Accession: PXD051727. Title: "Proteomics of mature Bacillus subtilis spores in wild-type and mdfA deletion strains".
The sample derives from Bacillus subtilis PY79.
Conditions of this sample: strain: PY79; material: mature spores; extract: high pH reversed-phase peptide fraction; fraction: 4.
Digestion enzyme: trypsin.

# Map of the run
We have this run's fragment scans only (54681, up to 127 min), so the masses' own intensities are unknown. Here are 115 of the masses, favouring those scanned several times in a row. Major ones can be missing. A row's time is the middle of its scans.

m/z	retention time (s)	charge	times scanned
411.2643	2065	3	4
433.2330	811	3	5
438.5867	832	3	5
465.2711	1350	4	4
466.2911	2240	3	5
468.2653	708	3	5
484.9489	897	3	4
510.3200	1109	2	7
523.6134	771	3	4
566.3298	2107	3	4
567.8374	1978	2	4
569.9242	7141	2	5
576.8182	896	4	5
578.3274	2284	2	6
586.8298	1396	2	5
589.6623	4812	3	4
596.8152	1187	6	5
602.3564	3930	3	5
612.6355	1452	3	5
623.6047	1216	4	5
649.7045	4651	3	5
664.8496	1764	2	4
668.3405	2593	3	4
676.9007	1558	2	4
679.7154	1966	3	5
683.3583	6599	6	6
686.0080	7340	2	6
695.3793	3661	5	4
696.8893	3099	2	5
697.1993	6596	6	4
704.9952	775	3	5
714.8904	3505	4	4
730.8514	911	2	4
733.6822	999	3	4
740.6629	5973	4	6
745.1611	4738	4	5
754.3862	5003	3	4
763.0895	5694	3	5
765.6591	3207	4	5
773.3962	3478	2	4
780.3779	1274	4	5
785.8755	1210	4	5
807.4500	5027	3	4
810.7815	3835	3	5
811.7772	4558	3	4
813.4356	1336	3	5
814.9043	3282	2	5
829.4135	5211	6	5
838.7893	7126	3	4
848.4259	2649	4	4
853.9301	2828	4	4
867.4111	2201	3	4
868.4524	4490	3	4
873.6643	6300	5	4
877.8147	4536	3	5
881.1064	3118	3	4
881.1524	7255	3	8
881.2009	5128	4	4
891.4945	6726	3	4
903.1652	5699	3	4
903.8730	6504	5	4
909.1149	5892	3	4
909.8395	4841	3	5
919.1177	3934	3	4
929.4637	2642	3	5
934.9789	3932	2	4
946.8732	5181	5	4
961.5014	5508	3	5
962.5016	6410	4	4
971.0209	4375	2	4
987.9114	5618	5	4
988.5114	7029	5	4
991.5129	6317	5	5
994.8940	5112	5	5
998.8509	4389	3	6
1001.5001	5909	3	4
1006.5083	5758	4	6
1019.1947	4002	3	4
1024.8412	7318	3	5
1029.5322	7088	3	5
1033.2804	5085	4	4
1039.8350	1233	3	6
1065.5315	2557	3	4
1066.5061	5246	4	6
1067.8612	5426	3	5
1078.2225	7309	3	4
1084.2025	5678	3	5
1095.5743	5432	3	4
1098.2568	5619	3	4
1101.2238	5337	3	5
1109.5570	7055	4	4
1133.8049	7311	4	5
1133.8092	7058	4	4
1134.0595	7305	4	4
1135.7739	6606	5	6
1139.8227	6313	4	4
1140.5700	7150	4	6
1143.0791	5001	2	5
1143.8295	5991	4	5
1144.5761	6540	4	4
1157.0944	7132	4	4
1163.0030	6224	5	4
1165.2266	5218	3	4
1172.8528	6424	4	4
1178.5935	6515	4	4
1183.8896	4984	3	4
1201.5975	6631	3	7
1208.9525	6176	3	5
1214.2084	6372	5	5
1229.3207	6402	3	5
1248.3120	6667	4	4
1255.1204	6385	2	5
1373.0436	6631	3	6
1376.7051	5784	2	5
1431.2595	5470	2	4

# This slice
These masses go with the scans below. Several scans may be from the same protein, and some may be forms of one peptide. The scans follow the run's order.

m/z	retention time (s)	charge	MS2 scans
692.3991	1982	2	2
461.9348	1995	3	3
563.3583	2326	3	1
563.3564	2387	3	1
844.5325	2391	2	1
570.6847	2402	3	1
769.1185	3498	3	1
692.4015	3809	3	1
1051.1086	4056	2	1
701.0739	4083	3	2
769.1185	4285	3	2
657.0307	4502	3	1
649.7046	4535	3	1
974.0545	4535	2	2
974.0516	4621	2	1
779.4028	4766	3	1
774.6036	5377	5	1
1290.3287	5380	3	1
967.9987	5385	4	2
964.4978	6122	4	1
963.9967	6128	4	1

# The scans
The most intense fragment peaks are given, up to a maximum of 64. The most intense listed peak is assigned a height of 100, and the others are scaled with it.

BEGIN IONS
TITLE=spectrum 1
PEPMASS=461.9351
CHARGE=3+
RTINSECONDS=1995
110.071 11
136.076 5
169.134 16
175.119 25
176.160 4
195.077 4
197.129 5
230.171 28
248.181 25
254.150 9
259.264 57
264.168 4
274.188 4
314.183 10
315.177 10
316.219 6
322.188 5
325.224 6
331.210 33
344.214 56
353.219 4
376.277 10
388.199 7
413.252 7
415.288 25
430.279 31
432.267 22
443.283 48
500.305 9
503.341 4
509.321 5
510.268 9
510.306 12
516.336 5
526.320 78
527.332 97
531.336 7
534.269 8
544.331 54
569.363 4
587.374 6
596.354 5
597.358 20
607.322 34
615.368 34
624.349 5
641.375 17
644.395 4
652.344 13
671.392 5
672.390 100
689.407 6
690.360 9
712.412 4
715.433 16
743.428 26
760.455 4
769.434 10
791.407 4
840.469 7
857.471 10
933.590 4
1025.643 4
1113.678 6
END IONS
Proposed sequence: [TMT6plex]-NVTAGANPVGVR (0.99)
Fragment annotation: 169.13 -> PV-CO internal; 175.12 -> y1; 197.13 -> PV internal; 230.17 -> cleaved tag; 254.15 -> PVG internal; 264.17 -> y5(2+); 274.19 -> y2; 314.18 -> y3-NH3; 316.22 -> a1; 331.21 -> y3; 344.21 -> b1; 353.22 -> PVGV internal; 413.25 -> y4-NH3; 415.29 -> a2; 430.28 -> y4; 443.28 -> b2; 510.31 -> y5-NH3; 516.34 -> a3; 526.32 -> b3-H2O; 527.33 -> y5; 544.33 -> b3; 587.37 -> a4; 597.36 -> b4-H2O; 615.37 -> b4; 624.35 -> y6-NH3; 641.38 -> y6; 644.40 -> a5; 672.39 -> b5; 712.41 -> y7; 715.43 -> a6; 743.43 -> b6; 769.43 -> y8; 840.47 -> y9; 857.47 -> b7

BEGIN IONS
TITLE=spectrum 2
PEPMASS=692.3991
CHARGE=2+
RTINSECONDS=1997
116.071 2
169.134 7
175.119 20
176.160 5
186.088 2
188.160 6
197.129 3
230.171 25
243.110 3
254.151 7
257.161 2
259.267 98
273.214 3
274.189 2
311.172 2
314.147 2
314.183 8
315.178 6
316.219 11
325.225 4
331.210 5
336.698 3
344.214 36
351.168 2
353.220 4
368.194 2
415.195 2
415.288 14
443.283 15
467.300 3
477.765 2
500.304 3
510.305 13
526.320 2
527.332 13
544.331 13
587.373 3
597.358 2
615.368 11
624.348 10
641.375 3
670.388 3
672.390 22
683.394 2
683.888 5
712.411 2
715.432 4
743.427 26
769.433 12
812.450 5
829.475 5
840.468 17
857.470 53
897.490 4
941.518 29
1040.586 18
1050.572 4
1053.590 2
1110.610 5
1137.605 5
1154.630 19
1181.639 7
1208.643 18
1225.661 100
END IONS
Same neutral mass as scan 1, in a different charge state and at about the same time. Shared peaks include that scan's y1, y2, y3, y5, y6, y7, y8 and y9.
Proposed sequence: [TMT6plex]-NVTAGANPVGVR (0.99)
Fragment annotation: 169.13 -> PV-CO internal; 175.12 -> y1; 186.09 -> AN internal; 197.13 -> PV internal; 230.17 -> cleaved tag; 243.11 -> GAN internal; 254.15 -> PVG internal; 257.16 -> y2-NH3; 274.19 -> y2; 311.17 -> NPV internal; 314.15 -> AGAN internal; 314.18 -> y3-NH3; 316.22 -> a1; 331.21 -> y3; 344.21 -> b1; 353.22 -> PVGV internal; 368.19 -> NPVG internal; 415.29 -> a2; 443.28 -> b2; 510.31 -> y5-NH3; 526.32 -> b3-H2O; 527.33 -> y5; 544.33 -> b3; 587.37 -> a4; 597.36 -> b4-H2O; 615.37 -> b4; 624.35 -> y6-NH3; 641.38 -> y6; 672.39 -> b5; 683.39 -> p-H2O(2+); 683.89 -> p-NH3(2+); 712.41 -> y7; 715.43 -> a6; 743.43 -> b6; 769.43 -> y8; 829.48 -> a7; 840.47 -> y9; 857.47 -> b7; 941.52 -> y10; 1040.59 -> y11; 1053.59 -> b9; 1110.61 -> b10

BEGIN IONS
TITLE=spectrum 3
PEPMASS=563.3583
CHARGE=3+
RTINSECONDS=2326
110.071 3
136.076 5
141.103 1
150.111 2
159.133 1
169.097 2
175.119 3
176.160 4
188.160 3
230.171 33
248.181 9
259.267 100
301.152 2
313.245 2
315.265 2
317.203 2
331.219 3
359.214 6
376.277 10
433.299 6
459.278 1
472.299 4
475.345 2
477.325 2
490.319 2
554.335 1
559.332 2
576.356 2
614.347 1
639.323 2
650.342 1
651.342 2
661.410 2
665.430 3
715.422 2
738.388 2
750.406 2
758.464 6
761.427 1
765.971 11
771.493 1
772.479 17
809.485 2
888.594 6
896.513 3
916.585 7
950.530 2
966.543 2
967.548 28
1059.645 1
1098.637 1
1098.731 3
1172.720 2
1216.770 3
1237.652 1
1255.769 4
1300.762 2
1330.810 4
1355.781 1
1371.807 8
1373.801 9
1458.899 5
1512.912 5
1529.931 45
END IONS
Proposed sequence: [TMT6plex]-EISK[TMT6plex]PIEGK[TMT6plex] (0.99)
Fragment annotation: 230.17 -> cleaved tag; 331.22 -> a1; 359.21 -> b1; 376.28 -> y1; 433.30 -> y2; 472.30 -> b2; 559.33 -> b3; 665.43 -> y8(2+); 772.48 -> y5; 888.59 -> a4; 916.59 -> b4; 1216.77 -> y7; 1255.77 -> b7

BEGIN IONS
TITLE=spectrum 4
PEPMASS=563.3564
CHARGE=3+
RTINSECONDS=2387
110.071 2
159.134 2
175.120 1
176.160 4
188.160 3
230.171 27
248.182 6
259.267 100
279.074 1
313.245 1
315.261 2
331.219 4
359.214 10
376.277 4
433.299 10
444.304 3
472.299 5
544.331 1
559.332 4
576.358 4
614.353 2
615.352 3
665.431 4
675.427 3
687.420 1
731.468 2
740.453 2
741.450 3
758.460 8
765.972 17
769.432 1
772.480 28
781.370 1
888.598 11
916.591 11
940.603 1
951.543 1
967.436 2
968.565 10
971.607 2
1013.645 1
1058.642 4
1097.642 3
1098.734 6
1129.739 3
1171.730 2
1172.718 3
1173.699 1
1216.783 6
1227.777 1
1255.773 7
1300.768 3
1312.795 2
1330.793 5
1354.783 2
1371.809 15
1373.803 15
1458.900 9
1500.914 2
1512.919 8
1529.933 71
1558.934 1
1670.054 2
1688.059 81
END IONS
Same precursor as scan 3. Recurring here: scan 3's b3, b4, b7, y1, y2, y5, y7 and y8(2+).
Proposed sequence: [TMT6plex]-EISK[TMT6plex]PIEGK[TMT6plex] (0.99)
Fragment annotation: 230.17 -> cleaved tag; 331.22 -> a1; 359.21 -> b1; 376.28 -> y1; 433.30 -> y2; 444.30 -> a2; 472.30 -> b2; 544.33 -> y3-H2O; 559.33 -> b3; 665.43 -> y8(2+); 675.43 -> y4; 772.48 -> y5; 888.60 -> a4; 916.59 -> b4; 1013.65 -> b5; 1129.74 -> y6; 1216.78 -> y7; 1227.78 -> a7; 1255.77 -> b7; 1312.80 -> b8; 1688.06 -> p

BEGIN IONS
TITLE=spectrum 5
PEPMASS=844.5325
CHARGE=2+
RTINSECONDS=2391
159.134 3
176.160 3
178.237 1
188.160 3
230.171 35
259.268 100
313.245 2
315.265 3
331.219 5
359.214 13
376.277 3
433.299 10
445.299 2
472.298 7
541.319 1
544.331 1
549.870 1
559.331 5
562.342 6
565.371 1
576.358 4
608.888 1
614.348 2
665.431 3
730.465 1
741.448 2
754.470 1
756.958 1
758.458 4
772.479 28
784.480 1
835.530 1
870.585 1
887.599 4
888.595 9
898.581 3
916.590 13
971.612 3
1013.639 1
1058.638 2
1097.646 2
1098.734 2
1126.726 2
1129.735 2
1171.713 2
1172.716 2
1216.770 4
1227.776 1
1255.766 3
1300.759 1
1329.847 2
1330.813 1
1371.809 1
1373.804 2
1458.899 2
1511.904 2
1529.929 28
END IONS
The same neutral mass as scan 3, at another charge. Recurring here: scan 3's b3, b4, b7, y1, y2, y5, y7 and y8(2+).
Proposed sequence: [TMT6plex]-EISK[TMT6plex]PIEGK[TMT6plex] (0.99)
Fragment annotation: 230.17 -> cleaved tag; 331.22 -> a1; 359.21 -> b1; 376.28 -> y1; 433.30 -> y2; 472.30 -> b2; 541.32 -> b3-H2O; 544.33 -> y3-H2O; 559.33 -> b3; 562.34 -> y3; 565.37 -> y6(2+); 608.89 -> y7(2+); 665.43 -> y8(2+); 754.47 -> y5-H2O; 772.48 -> y5; 835.53 -> p-H2O(2+); 888.60 -> a4; 898.58 -> b4-H2O; 916.59 -> b4; 1013.64 -> b5; 1098.73 -> a6; 1126.73 -> b6; 1129.74 -> y6; 1216.77 -> y7; 1227.78 -> a7; 1255.77 -> b7; 1329.85 -> y8

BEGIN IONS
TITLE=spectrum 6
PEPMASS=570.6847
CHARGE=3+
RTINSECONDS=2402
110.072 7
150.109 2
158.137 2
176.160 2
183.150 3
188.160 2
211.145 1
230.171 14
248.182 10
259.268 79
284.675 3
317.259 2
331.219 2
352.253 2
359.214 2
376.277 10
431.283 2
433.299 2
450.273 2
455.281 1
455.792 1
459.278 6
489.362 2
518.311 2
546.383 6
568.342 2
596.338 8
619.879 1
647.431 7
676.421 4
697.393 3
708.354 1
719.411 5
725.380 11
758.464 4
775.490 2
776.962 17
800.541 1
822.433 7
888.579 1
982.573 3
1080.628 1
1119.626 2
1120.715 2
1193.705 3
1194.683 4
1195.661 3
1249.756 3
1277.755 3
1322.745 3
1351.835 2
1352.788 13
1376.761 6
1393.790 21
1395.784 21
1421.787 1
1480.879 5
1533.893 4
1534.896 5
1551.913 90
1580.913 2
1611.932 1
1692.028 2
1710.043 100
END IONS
Proposed sequence: [TMT6plex]-EISK[TMT6plex]PIEGK[TMT6plex] + a sodium ion in place of a proton (+21.982 Da) (site open) (0.40)
Fragment annotation: 230.17 -> cleaved tag; 331.22 -> a1; 359.21 -> b1; 376.28 -> y1; 433.30 -> y2; 619.88 -> y7(2+); 676.42 -> y8(2+); 1249.76 -> a7; 1277.76 -> b7; 1351.84 -> y8; 1710.04 -> p

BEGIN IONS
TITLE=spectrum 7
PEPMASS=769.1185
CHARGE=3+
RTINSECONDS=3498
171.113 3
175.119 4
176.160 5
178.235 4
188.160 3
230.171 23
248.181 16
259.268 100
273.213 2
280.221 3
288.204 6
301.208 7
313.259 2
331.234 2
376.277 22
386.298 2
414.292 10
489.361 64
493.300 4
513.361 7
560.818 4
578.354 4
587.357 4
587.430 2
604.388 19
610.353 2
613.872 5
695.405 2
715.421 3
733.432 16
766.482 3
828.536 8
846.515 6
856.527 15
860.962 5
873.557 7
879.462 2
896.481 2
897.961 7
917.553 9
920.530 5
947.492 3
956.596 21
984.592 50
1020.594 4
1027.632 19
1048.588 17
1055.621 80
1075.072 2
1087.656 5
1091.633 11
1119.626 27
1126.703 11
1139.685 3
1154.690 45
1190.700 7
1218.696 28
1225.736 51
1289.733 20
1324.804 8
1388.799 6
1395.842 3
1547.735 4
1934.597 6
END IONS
Proposed sequence: [TMT6plex]-K[TMT6plex]GM[Oxidation]EQAVAVAIEN[Deamidated]LK[TMT6plex] (0.99)
Fragment annotation: 230.17 -> cleaved tag; 376.28 -> y1; 489.36 -> y2; 587.36 -> y3-NH3; 587.43 -> b1; 604.39 -> y3; 715.42 -> y4-H2O; 733.43 -> y4; 846.52 -> y5; 856.53 -> b4-CH4SO; 917.55 -> y6; 920.53 -> b4; 984.59 -> b5-CH4SO; 1020.59 -> a5; 1048.59 -> b5; 1055.62 -> b6-CH4SO; 1087.66 -> y8; 1091.63 -> a6; 1119.63 -> b6; 1154.69 -> b7-CH4SO; 1190.70 -> a7; 1218.70 -> b7; 1225.74 -> b8-CH4SO; 1289.73 -> b8; 1324.80 -> b9-CH4SO; 1388.80 -> b9; 1395.84 -> b10-CH4SO

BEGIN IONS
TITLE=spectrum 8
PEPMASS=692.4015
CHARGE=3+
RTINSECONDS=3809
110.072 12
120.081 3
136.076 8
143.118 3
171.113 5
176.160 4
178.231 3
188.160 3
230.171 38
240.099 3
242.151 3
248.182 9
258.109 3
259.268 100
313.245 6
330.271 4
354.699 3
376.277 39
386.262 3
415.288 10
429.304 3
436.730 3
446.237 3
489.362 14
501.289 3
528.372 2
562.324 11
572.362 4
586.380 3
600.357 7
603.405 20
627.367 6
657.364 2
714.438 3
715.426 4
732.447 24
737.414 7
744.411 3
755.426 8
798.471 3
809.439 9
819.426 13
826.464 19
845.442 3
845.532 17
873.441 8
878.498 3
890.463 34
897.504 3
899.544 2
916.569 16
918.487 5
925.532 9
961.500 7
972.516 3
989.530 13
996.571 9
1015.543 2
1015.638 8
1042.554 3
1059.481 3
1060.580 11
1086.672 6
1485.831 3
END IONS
Proposed sequence: K[TMT6plex]GM[Oxidation]EQAVAVAIENLK[TMT6plex] (0.65); [TMT6plex]-KGM[Oxidation]EQAVAVAIENLK[TMT6plex] (0.35)
Positional isomers that this scan does not fully resolve.
Fragment annotation for the leading candidate: 143.12 -> AV-CO internal; 171.11 -> AV internal; 230.17 -> cleaved tag; 240.10 -> EQ-H2O internal; 242.15 -> AVA internal; 258.11 -> EQ internal; 330.27 -> a1; 376.28 -> y1; 415.29 -> b2; 436.73 -> b6-H2O(2+); 489.36 -> y2; 562.32 -> b3; 586.38 -> y3-NH3; 603.41 -> y3; 627.37 -> b4-CH4SO; 714.44 -> y4-H2O; 715.43 -> y4-NH3; 732.45 -> y4; 755.43 -> b5-CH4SO; 819.43 -> b5; 826.46 -> b6-CH4SO; 845.53 -> y5; 873.44 -> b6-NH3; 890.46 -> b6; 899.54 -> y6-NH3; 916.57 -> y6; 925.53 -> b7-CH4SO; 989.53 -> b7; 996.57 -> b8-CH4SO; 1015.64 -> y7; 1042.55 -> b8-H2O; 1086.67 -> y8

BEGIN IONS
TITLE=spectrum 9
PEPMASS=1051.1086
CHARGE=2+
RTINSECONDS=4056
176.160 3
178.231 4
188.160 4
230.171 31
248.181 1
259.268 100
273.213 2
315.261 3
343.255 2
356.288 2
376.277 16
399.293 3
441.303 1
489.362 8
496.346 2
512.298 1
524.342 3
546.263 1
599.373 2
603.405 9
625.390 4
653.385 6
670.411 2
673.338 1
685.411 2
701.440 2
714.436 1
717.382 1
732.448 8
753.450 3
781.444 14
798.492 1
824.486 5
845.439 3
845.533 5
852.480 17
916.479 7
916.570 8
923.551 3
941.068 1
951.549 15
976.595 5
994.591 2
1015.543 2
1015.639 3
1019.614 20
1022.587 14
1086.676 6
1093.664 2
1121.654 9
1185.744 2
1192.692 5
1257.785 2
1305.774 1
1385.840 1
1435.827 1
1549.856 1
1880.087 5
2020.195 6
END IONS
Proposed sequence: [TMT6plex]-K[Acetyl]GMEQAVAVAIENLK[TMT6plex] (0.85)
Fragment annotation: 230.17 -> cleaved tag; 376.28 -> y1; 489.36 -> y2; 603.41 -> y3; 714.44 -> y4-H2O; 717.38 -> b4; 732.45 -> y4; 845.44 -> b5; 845.53 -> y5; 916.48 -> b6; 916.57 -> y6; 1015.54 -> b7; 1015.64 -> y7; 1086.68 -> y8; 1185.74 -> y9

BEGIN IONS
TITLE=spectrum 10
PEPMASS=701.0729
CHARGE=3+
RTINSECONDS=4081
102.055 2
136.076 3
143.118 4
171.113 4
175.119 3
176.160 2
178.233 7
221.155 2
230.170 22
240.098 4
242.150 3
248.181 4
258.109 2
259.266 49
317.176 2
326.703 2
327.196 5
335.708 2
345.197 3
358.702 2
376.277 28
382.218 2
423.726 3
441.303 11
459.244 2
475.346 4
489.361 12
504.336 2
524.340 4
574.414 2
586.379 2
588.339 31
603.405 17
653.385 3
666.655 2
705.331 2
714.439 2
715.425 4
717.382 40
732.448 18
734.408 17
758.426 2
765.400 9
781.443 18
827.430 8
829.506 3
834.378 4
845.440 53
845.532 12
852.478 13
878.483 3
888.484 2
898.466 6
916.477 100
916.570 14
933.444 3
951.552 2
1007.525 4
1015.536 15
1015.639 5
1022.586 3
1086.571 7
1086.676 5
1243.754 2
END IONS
The same neutral mass as scan 9, in a different charge state and at about the same time. Shared peaks include scan 9's y1, y2, y3, y4, y5, y6, y7 and y8.
Proposed sequence: [TMT6plex]-K[Acetyl]GMEQAVAVAIENLK[TMT6plex] (0.90)
Fragment annotation: 102.06 -> imm. E; 143.12 -> imm. K(ac); 171.11 -> AV internal; 230.17 -> cleaved tag; 240.10 -> EQ-H2O internal; 242.15 -> AVA internal; 258.11 -> EQ internal; 376.28 -> y1; 489.36 -> y2; 586.38 -> y3-NH3; 588.34 -> b3; 603.41 -> y3; 714.44 -> y4-H2O; 715.43 -> y4-NH3; 717.38 -> b4; 732.45 -> y4; 827.43 -> b5-H2O; 845.44 -> b5; 845.53 -> y5; 888.48 -> a6; 898.47 -> b6-H2O; 916.48 -> b6; 916.57 -> y6; 1015.64 -> y7; 1086.68 -> y8

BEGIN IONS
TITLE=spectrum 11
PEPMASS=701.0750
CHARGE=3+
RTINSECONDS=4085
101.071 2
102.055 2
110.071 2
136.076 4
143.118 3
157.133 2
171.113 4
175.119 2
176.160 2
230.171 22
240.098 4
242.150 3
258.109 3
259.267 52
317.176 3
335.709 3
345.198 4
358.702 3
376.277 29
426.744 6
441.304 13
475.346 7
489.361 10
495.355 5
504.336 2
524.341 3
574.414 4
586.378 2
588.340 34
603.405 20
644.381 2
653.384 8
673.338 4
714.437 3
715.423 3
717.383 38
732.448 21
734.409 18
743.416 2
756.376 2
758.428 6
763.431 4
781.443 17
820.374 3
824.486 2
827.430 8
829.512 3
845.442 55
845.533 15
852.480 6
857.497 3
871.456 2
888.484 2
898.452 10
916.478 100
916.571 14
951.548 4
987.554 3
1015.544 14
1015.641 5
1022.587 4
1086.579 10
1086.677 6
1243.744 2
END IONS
Same neutral mass as scan 9, in a different charge state and at about the same time. Recurring here: that scan's y1, y2, y3, y4, y5, y6, y7 and y8.
Proposed sequence: [TMT6plex]-K[Acetyl]GMEQAVAVAIENLK[TMT6plex] (0.90)
Fragment annotation: 101.07 -> imm. Q; 102.06 -> imm. E; 143.12 -> imm. K(ac); 171.11 -> AV internal; 230.17 -> cleaved tag; 240.10 -> EQ-H2O internal; 242.15 -> AVA internal; 258.11 -> EQ internal; 376.28 -> y1; 489.36 -> y2; 586.38 -> y3-NH3; 588.34 -> b3; 603.41 -> y3; 714.44 -> y4-H2O; 715.42 -> y4-NH3; 717.38 -> b4; 732.45 -> y4; 827.43 -> b5-H2O; 845.44 -> b5; 845.53 -> y5; 888.48 -> a6; 916.48 -> b6; 916.57 -> y6; 987.55 -> a7; 1015.54 -> b7; 1015.64 -> y7; 1086.58 -> b8; 1086.68 -> y8

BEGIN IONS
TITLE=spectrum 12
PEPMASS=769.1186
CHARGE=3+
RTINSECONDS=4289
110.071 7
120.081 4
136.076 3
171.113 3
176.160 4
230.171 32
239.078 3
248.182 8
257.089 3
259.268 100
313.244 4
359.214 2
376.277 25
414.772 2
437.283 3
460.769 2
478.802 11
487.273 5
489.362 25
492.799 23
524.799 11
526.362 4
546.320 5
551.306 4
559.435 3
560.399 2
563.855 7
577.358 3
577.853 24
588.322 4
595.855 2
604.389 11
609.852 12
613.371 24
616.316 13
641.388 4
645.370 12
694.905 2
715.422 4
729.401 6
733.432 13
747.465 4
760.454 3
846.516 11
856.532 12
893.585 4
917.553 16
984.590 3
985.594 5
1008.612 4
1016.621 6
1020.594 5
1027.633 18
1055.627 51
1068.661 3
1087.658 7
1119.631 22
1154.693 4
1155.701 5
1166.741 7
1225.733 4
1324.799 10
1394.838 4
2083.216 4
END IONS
Same precursor as scan 7, but 13 min later. The peaks in common include scan 7's b6, y1, y2, y3, y4, y5, y6 and y8.
Proposed sequence: [TMT6plex]-K[TMT6plex]GM[Oxidation]EQAVAVAIEN[Deamidated]LK[TMT6plex] (0.99)
Fragment annotation: 230.17 -> cleaved tag; 376.28 -> y1; 460.77 -> b4(2+); 489.36 -> y2; 524.80 -> b5(2+); 551.31 -> b6-H2O(2+); 559.44 -> a1; 604.39 -> y3; 609.85 -> b7(2+); 645.37 -> b8(2+); 694.91 -> b9(2+); 715.42 -> y4-H2O; 733.43 -> y4; 846.52 -> y5; 856.53 -> b4-CH4SO; 917.55 -> y6; 984.59 -> b5-CH4SO; 1016.62 -> y7; 1055.63 -> b6-CH4SO; 1087.66 -> y8; 1119.63 -> b6; 1154.69 -> b7-CH4SO; 1155.70 -> b7-CH4SO+i; 1225.73 -> b8-CH4SO; 1324.80 -> b9-CH4SO

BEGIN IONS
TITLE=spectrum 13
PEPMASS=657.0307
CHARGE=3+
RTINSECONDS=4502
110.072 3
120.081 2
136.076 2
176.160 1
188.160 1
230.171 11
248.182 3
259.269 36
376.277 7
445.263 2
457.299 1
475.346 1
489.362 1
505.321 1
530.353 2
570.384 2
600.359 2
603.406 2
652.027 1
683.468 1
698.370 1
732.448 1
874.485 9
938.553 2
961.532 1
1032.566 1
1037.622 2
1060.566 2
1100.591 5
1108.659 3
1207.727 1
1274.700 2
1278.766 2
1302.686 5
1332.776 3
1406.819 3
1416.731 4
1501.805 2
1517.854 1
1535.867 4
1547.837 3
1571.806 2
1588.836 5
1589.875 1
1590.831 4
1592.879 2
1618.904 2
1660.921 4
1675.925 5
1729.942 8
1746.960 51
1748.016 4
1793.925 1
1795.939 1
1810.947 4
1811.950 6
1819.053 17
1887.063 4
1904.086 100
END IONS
Proposed sequence: [TMT6plex]-GM[Oxidation]EQAVAVAIENLK[TMT6plex] + a sodium ion in place of a proton (+21.982 Da) (site open) (0.40)
Fragment annotation: 230.17 -> cleaved tag; 376.28 -> y1; 489.36 -> y2; 603.41 -> y3; 698.37 -> b5-CH4SO; 938.55 -> y6; 1037.62 -> y7; 1108.66 -> y8; 1207.73 -> y9; 1278.77 -> y10; 1302.69 -> b11-CH4SO; 1406.82 -> y11; 1416.73 -> b12-CH4SO; 1517.85 -> y12-H2O; 1535.87 -> y12; 1618.90 -> y13-CH4SO

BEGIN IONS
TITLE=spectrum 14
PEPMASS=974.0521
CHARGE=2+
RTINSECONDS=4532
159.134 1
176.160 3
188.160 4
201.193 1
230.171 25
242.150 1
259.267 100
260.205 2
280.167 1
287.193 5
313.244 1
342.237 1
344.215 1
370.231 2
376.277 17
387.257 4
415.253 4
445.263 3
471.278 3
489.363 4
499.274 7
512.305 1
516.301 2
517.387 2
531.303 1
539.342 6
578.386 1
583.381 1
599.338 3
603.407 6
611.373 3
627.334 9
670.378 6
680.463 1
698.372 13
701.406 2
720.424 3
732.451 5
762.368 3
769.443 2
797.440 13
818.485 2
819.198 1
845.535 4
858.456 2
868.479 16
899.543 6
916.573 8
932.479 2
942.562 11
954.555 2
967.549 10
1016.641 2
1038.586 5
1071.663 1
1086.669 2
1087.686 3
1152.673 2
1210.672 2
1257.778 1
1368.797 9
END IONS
Compared with scan 10, this peptide measures about 154.11 Da lighter. Shared peaks include that scan's y1, y2, y3, y4, y5, y6 and y8. Moved by the same mass: that scan's b6 to 762.37 (b5 here).
Proposed sequence: [TMT6plex]-GM[Oxidation]EQAVAVAIENLK[TMT6plex] (0.99)
Fragment annotation: 230.17 -> cleaved tag; 287.19 -> b1; 370.23 -> b2-CH4SO; 376.28 -> y1; 489.36 -> y2; 499.27 -> b3-CH4SO; 603.41 -> y3; 627.33 -> b4-CH4SO; 698.37 -> b5-CH4SO; 732.45 -> y4; 762.37 -> b5; 797.44 -> b6-CH4SO; 845.54 -> y5; 868.48 -> b7-CH4SO; 899.54 -> y6-NH3; 916.57 -> y6; 932.48 -> b7; 967.55 -> b8-CH4SO; 1038.59 -> b9-CH4SO; 1086.67 -> y8
Probable co-eluting peptide: [TMT6plex]-GQPVLGK[TMT6plex]DDAPVTVVEFGDYK[TMT6plex], 3+, precursor 974.55. Ions: 415.25 -> b2; 512.31 -> b3; 539.34 -> y2; 611.37 -> b4; 858.46 -> y5; 1368.80 -> b9

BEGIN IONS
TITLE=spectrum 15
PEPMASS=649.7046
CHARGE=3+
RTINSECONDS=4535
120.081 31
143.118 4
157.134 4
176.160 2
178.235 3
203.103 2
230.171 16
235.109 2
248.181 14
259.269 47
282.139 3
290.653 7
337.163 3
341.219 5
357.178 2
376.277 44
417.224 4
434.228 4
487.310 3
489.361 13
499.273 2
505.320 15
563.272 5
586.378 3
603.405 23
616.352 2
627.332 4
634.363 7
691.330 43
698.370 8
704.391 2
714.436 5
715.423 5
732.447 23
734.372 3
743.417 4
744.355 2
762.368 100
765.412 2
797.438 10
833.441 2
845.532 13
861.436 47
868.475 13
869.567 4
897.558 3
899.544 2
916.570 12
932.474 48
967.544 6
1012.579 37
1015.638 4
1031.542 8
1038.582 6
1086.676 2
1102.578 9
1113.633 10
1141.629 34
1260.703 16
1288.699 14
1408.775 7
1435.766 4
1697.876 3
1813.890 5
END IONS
Same neutral mass as scan 14, in a different charge state and at about the same time. Recurring here: that scan's b7, y1, y2, y3, y4, y5, y6 and y8.
Proposed sequence: [TMT6plex]-GM[Oxidation]EQAVAVAIENLK[TMT6plex] (0.99)
Fragment annotation: 230.17 -> cleaved tag; 341.22 -> AVAV internal; 357.18 -> IEN internal; 376.28 -> y1; 434.23 -> b2; 489.36 -> y2; 499.27 -> b3-CH4SO; 563.27 -> b3; 586.38 -> y3-NH3; 603.41 -> y3; 627.33 -> b4-CH4SO; 691.33 -> b4; 698.37 -> b5-CH4SO; 714.44 -> y4-H2O; 715.42 -> y4-NH3; 732.45 -> y4; 734.37 -> a5; 744.36 -> b5-H2O; 762.37 -> b5; 797.44 -> b6-CH4SO; 833.44 -> a6; 845.53 -> y5; 861.44 -> b6; 868.48 -> b7-CH4SO; 899.54 -> y6-NH3; 916.57 -> y6; 932.47 -> b7; 967.54 -> b8-CH4SO; 1015.64 -> y7; 1031.54 -> b8; 1038.58 -> b9-CH4SO; 1086.68 -> y8; 1102.58 -> b9

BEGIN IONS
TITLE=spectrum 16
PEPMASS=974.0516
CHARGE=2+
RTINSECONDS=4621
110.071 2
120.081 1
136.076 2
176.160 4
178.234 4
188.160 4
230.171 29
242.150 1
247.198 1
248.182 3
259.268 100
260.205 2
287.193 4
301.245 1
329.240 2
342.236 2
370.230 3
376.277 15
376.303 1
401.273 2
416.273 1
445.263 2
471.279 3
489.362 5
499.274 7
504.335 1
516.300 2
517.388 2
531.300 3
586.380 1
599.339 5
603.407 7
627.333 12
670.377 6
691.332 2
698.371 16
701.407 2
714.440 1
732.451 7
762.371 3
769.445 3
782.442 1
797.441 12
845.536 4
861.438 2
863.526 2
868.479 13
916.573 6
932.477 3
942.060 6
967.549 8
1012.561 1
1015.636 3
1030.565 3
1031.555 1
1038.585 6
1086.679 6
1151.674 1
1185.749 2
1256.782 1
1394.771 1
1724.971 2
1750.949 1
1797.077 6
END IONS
The same precursor as scan 14. Recurring here: that scan's b7, y1, y2, y3, y4, y5, y6 and y8.
Proposed sequence: [TMT6plex]-GM[Oxidation]EQAVAVAIENLK[TMT6plex] (0.99)
Fragment annotation: 230.17 -> cleaved tag; 242.15 -> AVA internal; 287.19 -> b1; 370.23 -> b2-CH4SO; 376.28 -> y1; 489.36 -> y2; 499.27 -> b3-CH4SO; 586.38 -> y3-NH3; 603.41 -> y3; 627.33 -> b4-CH4SO; 691.33 -> b4; 698.37 -> b5-CH4SO; 714.44 -> y4-H2O; 732.45 -> y4; 762.37 -> b5; 797.44 -> b6-CH4SO; 845.54 -> y5; 861.44 -> b6; 868.48 -> b7-CH4SO; 916.57 -> y6; 932.48 -> b7; 942.06 -> p-CH4SO(2+); 967.55 -> b8-CH4SO; 1015.64 -> y7; 1031.56 -> b8; 1038.59 -> b9-CH4SO; 1086.68 -> y8; 1151.67 -> b10-CH4SO; 1185.75 -> y9; 1256.78 -> y10

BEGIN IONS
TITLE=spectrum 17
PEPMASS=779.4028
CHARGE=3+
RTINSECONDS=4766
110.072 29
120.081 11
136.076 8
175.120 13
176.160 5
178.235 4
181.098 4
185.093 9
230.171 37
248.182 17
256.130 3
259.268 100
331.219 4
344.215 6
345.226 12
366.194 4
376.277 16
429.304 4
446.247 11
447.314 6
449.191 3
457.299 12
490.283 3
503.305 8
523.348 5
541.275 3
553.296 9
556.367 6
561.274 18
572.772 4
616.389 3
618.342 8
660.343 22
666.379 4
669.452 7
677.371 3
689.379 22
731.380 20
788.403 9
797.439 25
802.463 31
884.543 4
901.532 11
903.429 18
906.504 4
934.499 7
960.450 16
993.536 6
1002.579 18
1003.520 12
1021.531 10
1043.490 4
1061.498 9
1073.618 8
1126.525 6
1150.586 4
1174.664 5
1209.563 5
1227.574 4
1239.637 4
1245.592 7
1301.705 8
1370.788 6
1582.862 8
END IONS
Proposed sequence: [TMT6plex]-TN[Deamidated]DVAGDGTTTATVLAQAMIR (0.99)
Fragment annotation: 175.12 -> y1; 230.17 -> cleaved tag; 331.22 -> b1; 446.25 -> b2; 490.28 -> y4; 561.27 -> b3; 618.34 -> y5; 660.34 -> b4; 689.38 -> y6; 731.38 -> b5; 788.40 -> b6; 802.46 -> y7; 901.53 -> y8; 903.43 -> b7; 960.45 -> b8; 1002.58 -> y9; 1043.49 -> b9-H2O; 1061.50 -> b9; 1073.62 -> y10; 1174.66 -> y11; 1245.59 -> b11-H2O

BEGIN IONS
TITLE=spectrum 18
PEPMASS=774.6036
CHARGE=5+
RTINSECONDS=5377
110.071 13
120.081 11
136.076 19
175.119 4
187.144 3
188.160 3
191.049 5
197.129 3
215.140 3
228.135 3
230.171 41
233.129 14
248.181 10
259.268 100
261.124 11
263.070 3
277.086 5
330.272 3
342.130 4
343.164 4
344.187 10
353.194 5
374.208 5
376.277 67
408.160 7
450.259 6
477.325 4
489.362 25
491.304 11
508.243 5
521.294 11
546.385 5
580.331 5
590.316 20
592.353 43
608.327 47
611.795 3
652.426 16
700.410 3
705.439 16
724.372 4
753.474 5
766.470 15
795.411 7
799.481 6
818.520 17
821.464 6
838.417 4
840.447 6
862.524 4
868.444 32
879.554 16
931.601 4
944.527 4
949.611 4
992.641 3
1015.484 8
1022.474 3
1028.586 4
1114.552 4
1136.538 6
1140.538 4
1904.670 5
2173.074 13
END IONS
Proposed sequence: [TMT6plex]-GYASPYM[Oxidation]VTDSDK[TMT6plex]M[Oxidation]EAVLDNPYILITDK[TMT6plex] (0.90)
Fragment annotation: 136.08 -> imm. Y; 187.14 -> IT-CO internal; 197.13 -> IT-H2O internal; 215.14 -> IT internal; 230.17 -> cleaved tag; 233.13 -> PY-CO internal; 261.12 -> PY internal; 277.09 -> M[Oxidation]E internal; 343.16 -> LDN internal; 374.21 -> PYI internal; 376.28 -> y1; 408.16 -> PYM[Oxidation] internal; 450.26 -> b2; 491.30 -> y2; 521.29 -> b3; 580.33 -> a4; 590.32 -> b4-H2O; 592.35 -> y3; 608.33 -> b4; 705.44 -> y4; 818.52 -> y5; 840.45 -> a6; 868.44 -> b6; 931.60 -> y6; 1015.48 -> b7; 1114.55 -> b8; 2173.07 -> b16-CH4SO

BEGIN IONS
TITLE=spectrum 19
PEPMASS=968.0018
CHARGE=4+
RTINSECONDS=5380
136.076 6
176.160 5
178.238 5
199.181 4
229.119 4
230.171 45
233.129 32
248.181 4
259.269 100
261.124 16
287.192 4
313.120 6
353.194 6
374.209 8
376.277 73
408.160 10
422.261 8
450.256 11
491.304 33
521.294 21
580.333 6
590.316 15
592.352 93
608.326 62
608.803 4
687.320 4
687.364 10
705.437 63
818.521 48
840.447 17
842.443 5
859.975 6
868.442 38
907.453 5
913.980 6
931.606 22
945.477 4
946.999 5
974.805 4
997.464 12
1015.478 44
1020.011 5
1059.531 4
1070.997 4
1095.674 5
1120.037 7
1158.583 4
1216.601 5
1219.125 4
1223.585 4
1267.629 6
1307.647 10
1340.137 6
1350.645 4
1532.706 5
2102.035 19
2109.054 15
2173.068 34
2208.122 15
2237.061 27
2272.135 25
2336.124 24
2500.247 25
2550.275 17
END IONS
Same neutral mass as scan 18, in a different charge state and at about the same time. Recurring here: that scan's b6, b7, y1, y2, y3, y4, y5 and y6.
Proposed sequence: [TMT6plex]-GYASPYM[Oxidation]VTDSDK[TMT6plex]M[Oxidation]EAVLDNPYILITDK[TMT6plex] (0.99)
Fragment annotation: 136.08 -> imm. Y; 229.12 -> LD internal; 230.17 -> cleaved tag; 233.13 -> PY-CO internal; 261.12 -> PY internal; 287.19 -> b1; 374.21 -> PYI internal; 376.28 -> y1; 408.16 -> PYM[Oxidation] internal; 422.26 -> a2; 450.26 -> b2; 491.30 -> y2; 521.29 -> b3; 580.33 -> a4; 590.32 -> b4-H2O; 592.35 -> y3; 608.33 -> b4; 687.36 -> b5-H2O; 705.44 -> y4; 818.52 -> y5; 840.45 -> a6; 868.44 -> b6; 931.61 -> y6; 945.48 -> b13(2+); 997.46 -> b7-H2O; 1015.48 -> b7; 1216.60 -> b18-NH3(2+); 2173.07 -> b16-CH4SO; 2237.06 -> b16; 2272.14 -> b17-CH4SO; 2336.12 -> b17; 2500.25 -> b19-CH4SO

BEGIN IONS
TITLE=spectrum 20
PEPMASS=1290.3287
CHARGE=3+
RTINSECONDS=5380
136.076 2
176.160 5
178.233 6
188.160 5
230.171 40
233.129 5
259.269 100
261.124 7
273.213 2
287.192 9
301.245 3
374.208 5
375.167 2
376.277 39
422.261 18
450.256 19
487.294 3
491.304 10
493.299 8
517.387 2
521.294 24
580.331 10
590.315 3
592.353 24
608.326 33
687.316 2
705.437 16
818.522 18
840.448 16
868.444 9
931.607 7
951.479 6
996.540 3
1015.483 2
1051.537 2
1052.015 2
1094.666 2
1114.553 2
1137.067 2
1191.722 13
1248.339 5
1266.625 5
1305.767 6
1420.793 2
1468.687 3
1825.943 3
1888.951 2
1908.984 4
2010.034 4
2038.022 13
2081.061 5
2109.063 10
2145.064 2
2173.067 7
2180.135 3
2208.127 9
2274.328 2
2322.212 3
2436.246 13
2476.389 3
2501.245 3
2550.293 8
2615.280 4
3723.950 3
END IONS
Same neutral mass as scan 19, in a different charge state and at about the same time. Shared peaks include that scan's b6, b7, y1, y2, y3, y4, y5 and y6.
Proposed sequence: [TMT6plex]-GYASPYM[Oxidation]VTDSDK[TMT6plex]M[Oxidation]EAVLDNPYILITDK[TMT6plex] (0.99)
Fragment annotation: 136.08 -> imm. Y; 230.17 -> cleaved tag; 233.13 -> PY-CO internal; 261.12 -> PY internal; 287.19 -> b1; 374.21 -> PYI internal; 375.17 -> NPY internal; 376.28 -> y1; 422.26 -> a2; 450.26 -> b2; 487.29 -> PYIL internal; 491.30 -> y2; 493.30 -> a3; 521.29 -> b3; 580.33 -> a4; 590.32 -> b4-H2O; 592.35 -> y3; 608.33 -> b4; 705.44 -> y4; 818.52 -> y5; 840.45 -> a6; 868.44 -> b6; 931.61 -> y6; 951.48 -> b7-CH4SO; 1015.48 -> b7; 1094.67 -> y7; 1114.55 -> b8; 1191.72 -> y8; 1266.63 -> b10-CH4SO; 1305.77 -> y9; 1420.79 -> y10; 1468.69 -> b12-CH4SO; 1825.94 -> b13-CH4SO; 2173.07 -> b16-CH4SO

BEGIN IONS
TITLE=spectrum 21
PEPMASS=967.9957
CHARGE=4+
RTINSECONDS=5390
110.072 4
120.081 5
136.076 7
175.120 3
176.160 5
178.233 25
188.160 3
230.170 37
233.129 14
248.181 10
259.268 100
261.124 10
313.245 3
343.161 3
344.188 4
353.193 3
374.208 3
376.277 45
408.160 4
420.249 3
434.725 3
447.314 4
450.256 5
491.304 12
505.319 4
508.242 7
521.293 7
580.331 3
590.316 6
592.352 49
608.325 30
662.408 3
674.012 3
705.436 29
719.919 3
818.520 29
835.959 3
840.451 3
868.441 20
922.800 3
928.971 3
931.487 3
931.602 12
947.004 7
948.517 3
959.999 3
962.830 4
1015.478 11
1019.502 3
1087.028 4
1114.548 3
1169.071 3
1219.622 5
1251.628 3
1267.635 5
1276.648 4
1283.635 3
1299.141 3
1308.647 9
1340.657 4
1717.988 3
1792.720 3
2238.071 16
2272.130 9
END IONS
The same neutral mass as scan 20, in a different charge state and at about the same time. The peaks in common include scan 20's b7, b8, y1, y2, y3, y4, y5 and y6.
Proposed sequence: [TMT6plex]-GYASPYM[Oxidation]VTDSDK[TMT6plex]M[Oxidation]EAVLDNPYILITDK[TMT6plex] (0.90)
Fragment annotation: 136.08 -> imm. Y; 230.17 -> cleaved tag; 233.13 -> PY-CO internal; 261.12 -> PY internal; 343.16 -> LDN internal; 374.21 -> PYI internal; 376.28 -> y1; 408.16 -> PYM[Oxidation] internal; 450.26 -> b2; 491.30 -> y2; 521.29 -> b3; 580.33 -> a4; 590.32 -> b4-H2O; 592.35 -> y3; 608.33 -> b4; 705.44 -> y4; 818.52 -> y5; 840.45 -> a6; 868.44 -> b6; 931.60 -> y6; 1015.48 -> b7; 1114.55 -> b8; 2272.13 -> b17-CH4SO

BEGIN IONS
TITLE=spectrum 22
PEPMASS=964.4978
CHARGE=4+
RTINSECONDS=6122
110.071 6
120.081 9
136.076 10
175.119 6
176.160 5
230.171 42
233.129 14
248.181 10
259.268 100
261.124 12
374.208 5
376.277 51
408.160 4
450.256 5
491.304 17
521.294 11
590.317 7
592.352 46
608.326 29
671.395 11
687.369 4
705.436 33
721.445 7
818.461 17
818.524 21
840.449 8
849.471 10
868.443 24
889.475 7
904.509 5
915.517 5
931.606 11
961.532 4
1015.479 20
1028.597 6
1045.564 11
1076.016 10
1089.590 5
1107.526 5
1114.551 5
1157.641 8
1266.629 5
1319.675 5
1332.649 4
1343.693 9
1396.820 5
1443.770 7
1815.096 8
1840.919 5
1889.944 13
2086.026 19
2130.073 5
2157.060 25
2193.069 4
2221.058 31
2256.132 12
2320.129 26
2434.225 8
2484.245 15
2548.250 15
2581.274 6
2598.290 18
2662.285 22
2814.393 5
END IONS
Proposed sequence: [TMT6plex]-GYASPYM[Oxidation]VTDSDK[TMT6plex]MEAVLDNPYILITDK[TMT6plex] selected as M+2 (0.55); [TMT6plex]-GYASPYM[Oxidation]VTDSDK[TMT6plex]MEAVLDN[Deamidated]PYILITDK[TMT6plex] selected as M+1 (0.45)
The 1 Da shift has two readings: isotope or deamidation.
Fragment annotation for the leading candidate: 136.08 -> imm. Y; 230.17 -> cleaved tag; 233.13 -> PY-CO internal; 261.12 -> PY internal; 374.21 -> PYI internal; 376.28 -> y1; 408.16 -> PYM[Oxidation] internal; 450.26 -> b2; 491.30 -> y2; 521.29 -> b3; 590.32 -> b4-H2O; 592.35 -> y3; 608.33 -> b4; 687.37 -> b5-H2O; 705.44 -> y4; 818.52 -> y5; 840.45 -> a6; 868.44 -> b6; 931.61 -> y6; 1015.48 -> b7; 1114.55 -> b8; 1266.63 -> b10-CH4SO; 1889.94 -> b13; 2086.03 -> b15-CH4SO; 2157.06 -> b16-CH4SO; 2193.07 -> a16; 2221.06 -> b16; 2256.13 -> b17-CH4SO; 2320.13 -> b17; 2484.25 -> b19-CH4SO; 2548.25 -> b19; 2598.29 -> b20-CH4SO; 2662.29 -> b20

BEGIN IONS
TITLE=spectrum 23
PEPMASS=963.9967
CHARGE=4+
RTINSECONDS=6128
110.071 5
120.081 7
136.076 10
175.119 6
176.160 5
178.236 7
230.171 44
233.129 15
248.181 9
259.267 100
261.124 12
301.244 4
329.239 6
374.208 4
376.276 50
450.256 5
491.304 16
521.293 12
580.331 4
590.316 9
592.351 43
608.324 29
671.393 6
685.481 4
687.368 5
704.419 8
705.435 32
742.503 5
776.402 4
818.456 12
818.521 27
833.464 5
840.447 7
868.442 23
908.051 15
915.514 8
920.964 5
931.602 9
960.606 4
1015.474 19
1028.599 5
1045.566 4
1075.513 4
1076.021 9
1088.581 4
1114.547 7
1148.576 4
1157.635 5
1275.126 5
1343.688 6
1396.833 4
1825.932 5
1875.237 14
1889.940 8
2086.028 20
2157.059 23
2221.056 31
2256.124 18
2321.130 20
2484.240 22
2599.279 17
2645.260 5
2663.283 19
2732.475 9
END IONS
Compared with scan 21, the neutral mass is about 16.00 Da lighter. Recurring here: that scan's b7, b8, y1, y2, y3, y4, y5 and y6.
Proposed sequence: [TMT6plex]-GYASPYM[Oxidation]VTDSDK[TMT6plex]MEAVLDNPYILITDK[TMT6plex] (0.90)
Fragment annotation: 136.08 -> imm. Y; 230.17 -> cleaved tag; 374.21 -> PYI internal; 376.28 -> y1; 450.26 -> b2; 491.30 -> y2; 521.29 -> b3; 580.33 -> a4; 590.32 -> b4-H2O; 592.35 -> y3; 608.32 -> b4; 687.37 -> b5-H2O; 705.44 -> y4; 818.52 -> y5; 840.45 -> a6; 868.44 -> b6; 931.60 -> y6; 1015.47 -> b7; 1075.51 -> b15(2+); 1076.02 -> b15(2+)+i; 1114.55 -> b8; 1825.93 -> b13-CH4SO; 1889.94 -> b13; 2086.03 -> b15-CH4SO; 2157.06 -> b16-CH4SO; 2221.06 -> b16; 2256.12 -> b17-CH4SO; 2484.24 -> b19-CH4SO; 2645.26 -> b20-NH3

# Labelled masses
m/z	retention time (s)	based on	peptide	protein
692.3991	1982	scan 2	[TMT6plex]-NVTAGANPVGVR	groEL
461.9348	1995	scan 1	[TMT6plex]-NVTAGANPVGVR	groEL
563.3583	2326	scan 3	[TMT6plex]-EISK[TMT6plex]PIEGK[TMT6plex]	groEL
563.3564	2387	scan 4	[TMT6plex]-EISK[TMT6plex]PIEGK[TMT6plex]	groEL
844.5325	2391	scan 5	[TMT6plex]-EISK[TMT6plex]PIEGK[TMT6plex]	groEL
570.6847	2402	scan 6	[TMT6plex]-EISK[TMT6plex]PIEGK[TMT6plex] and a sodium ion in place of a proton (+21.982 Da), position not fixed by the fragments (only a guess)	groEL, if the peptide is right
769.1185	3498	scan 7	[TMT6plex]-K[TMT6plex]GM[Oxidation]EQAVAVAIEN[Deamidated]LK[TMT6plex]	groEL
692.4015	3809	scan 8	K[TMT6plex]GM[Oxidation]EQAVAVAIENLK[TMT6plex] (site uncertain)	groEL
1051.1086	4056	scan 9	[TMT6plex]-K[Acetyl]GMEQAVAVAIENLK[TMT6plex]	groEL
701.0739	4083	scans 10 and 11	[TMT6plex]-K[Acetyl]GMEQAVAVAIENLK[TMT6plex]	groEL
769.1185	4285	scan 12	[TMT6plex]-K[TMT6plex]GM[Oxidation]EQAVAVAIEN[Deamidated]LK[TMT6plex]	groEL
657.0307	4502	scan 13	[TMT6plex]-GM[Oxidation]EQAVAVAIENLK[TMT6plex] and a sodium ion in place of a proton (+21.982 Da), position not fixed by the fragments (only a guess)	groEL, if the peptide is right
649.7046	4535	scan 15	[TMT6plex]-GM[Oxidation]EQAVAVAIENLK[TMT6plex]	groEL
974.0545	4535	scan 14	[TMT6plex]-GM[Oxidation]EQAVAVAIENLK[TMT6plex]	groEL
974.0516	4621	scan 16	[TMT6plex]-GM[Oxidation]EQAVAVAIENLK[TMT6plex]	groEL
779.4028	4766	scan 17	[TMT6plex]-TN[Deamidated]DVAGDGTTTATVLAQAMIR	groEL
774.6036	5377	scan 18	[TMT6plex]-GYASPYM[Oxidation]VTDSDK[TMT6plex]M[Oxidation]EAVLDNPYILITDK[TMT6plex]	groEL
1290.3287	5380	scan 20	[TMT6plex]-GYASPYM[Oxidation]VTDSDK[TMT6plex]M[Oxidation]EAVLDNPYILITDK[TMT6plex]	groEL
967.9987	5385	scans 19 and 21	[TMT6plex]-GYASPYM[Oxidation]VTDSDK[TMT6plex]M[Oxidation]EAVLDNPYILITDK[TMT6plex]	groEL
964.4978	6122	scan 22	[TMT6plex]-GYASPYM[Oxidation]VTDSDK[TMT6plex]MEAVLDNPYILITDK[TMT6plex] selected as M+2 (uncertain)	groEL
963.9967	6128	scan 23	[TMT6plex]-GYASPYM[Oxidation]VTDSDK[TMT6plex]MEAVLDNPYILITDK[TMT6plex]	groEL

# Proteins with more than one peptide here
- Scans 1, 2, 3, 4, 5, 7, 8, 9, 10, 11, 12, 14, 15, 16, 17, 18, 19, 20, 21, 22 and 23: 6 peptides of Chaperonin GroEL (groEL, P28598). These scans cover residues 80-100, 105-140 and 196-223 of its 544 residues. Scans 6 and 13 may belong here too.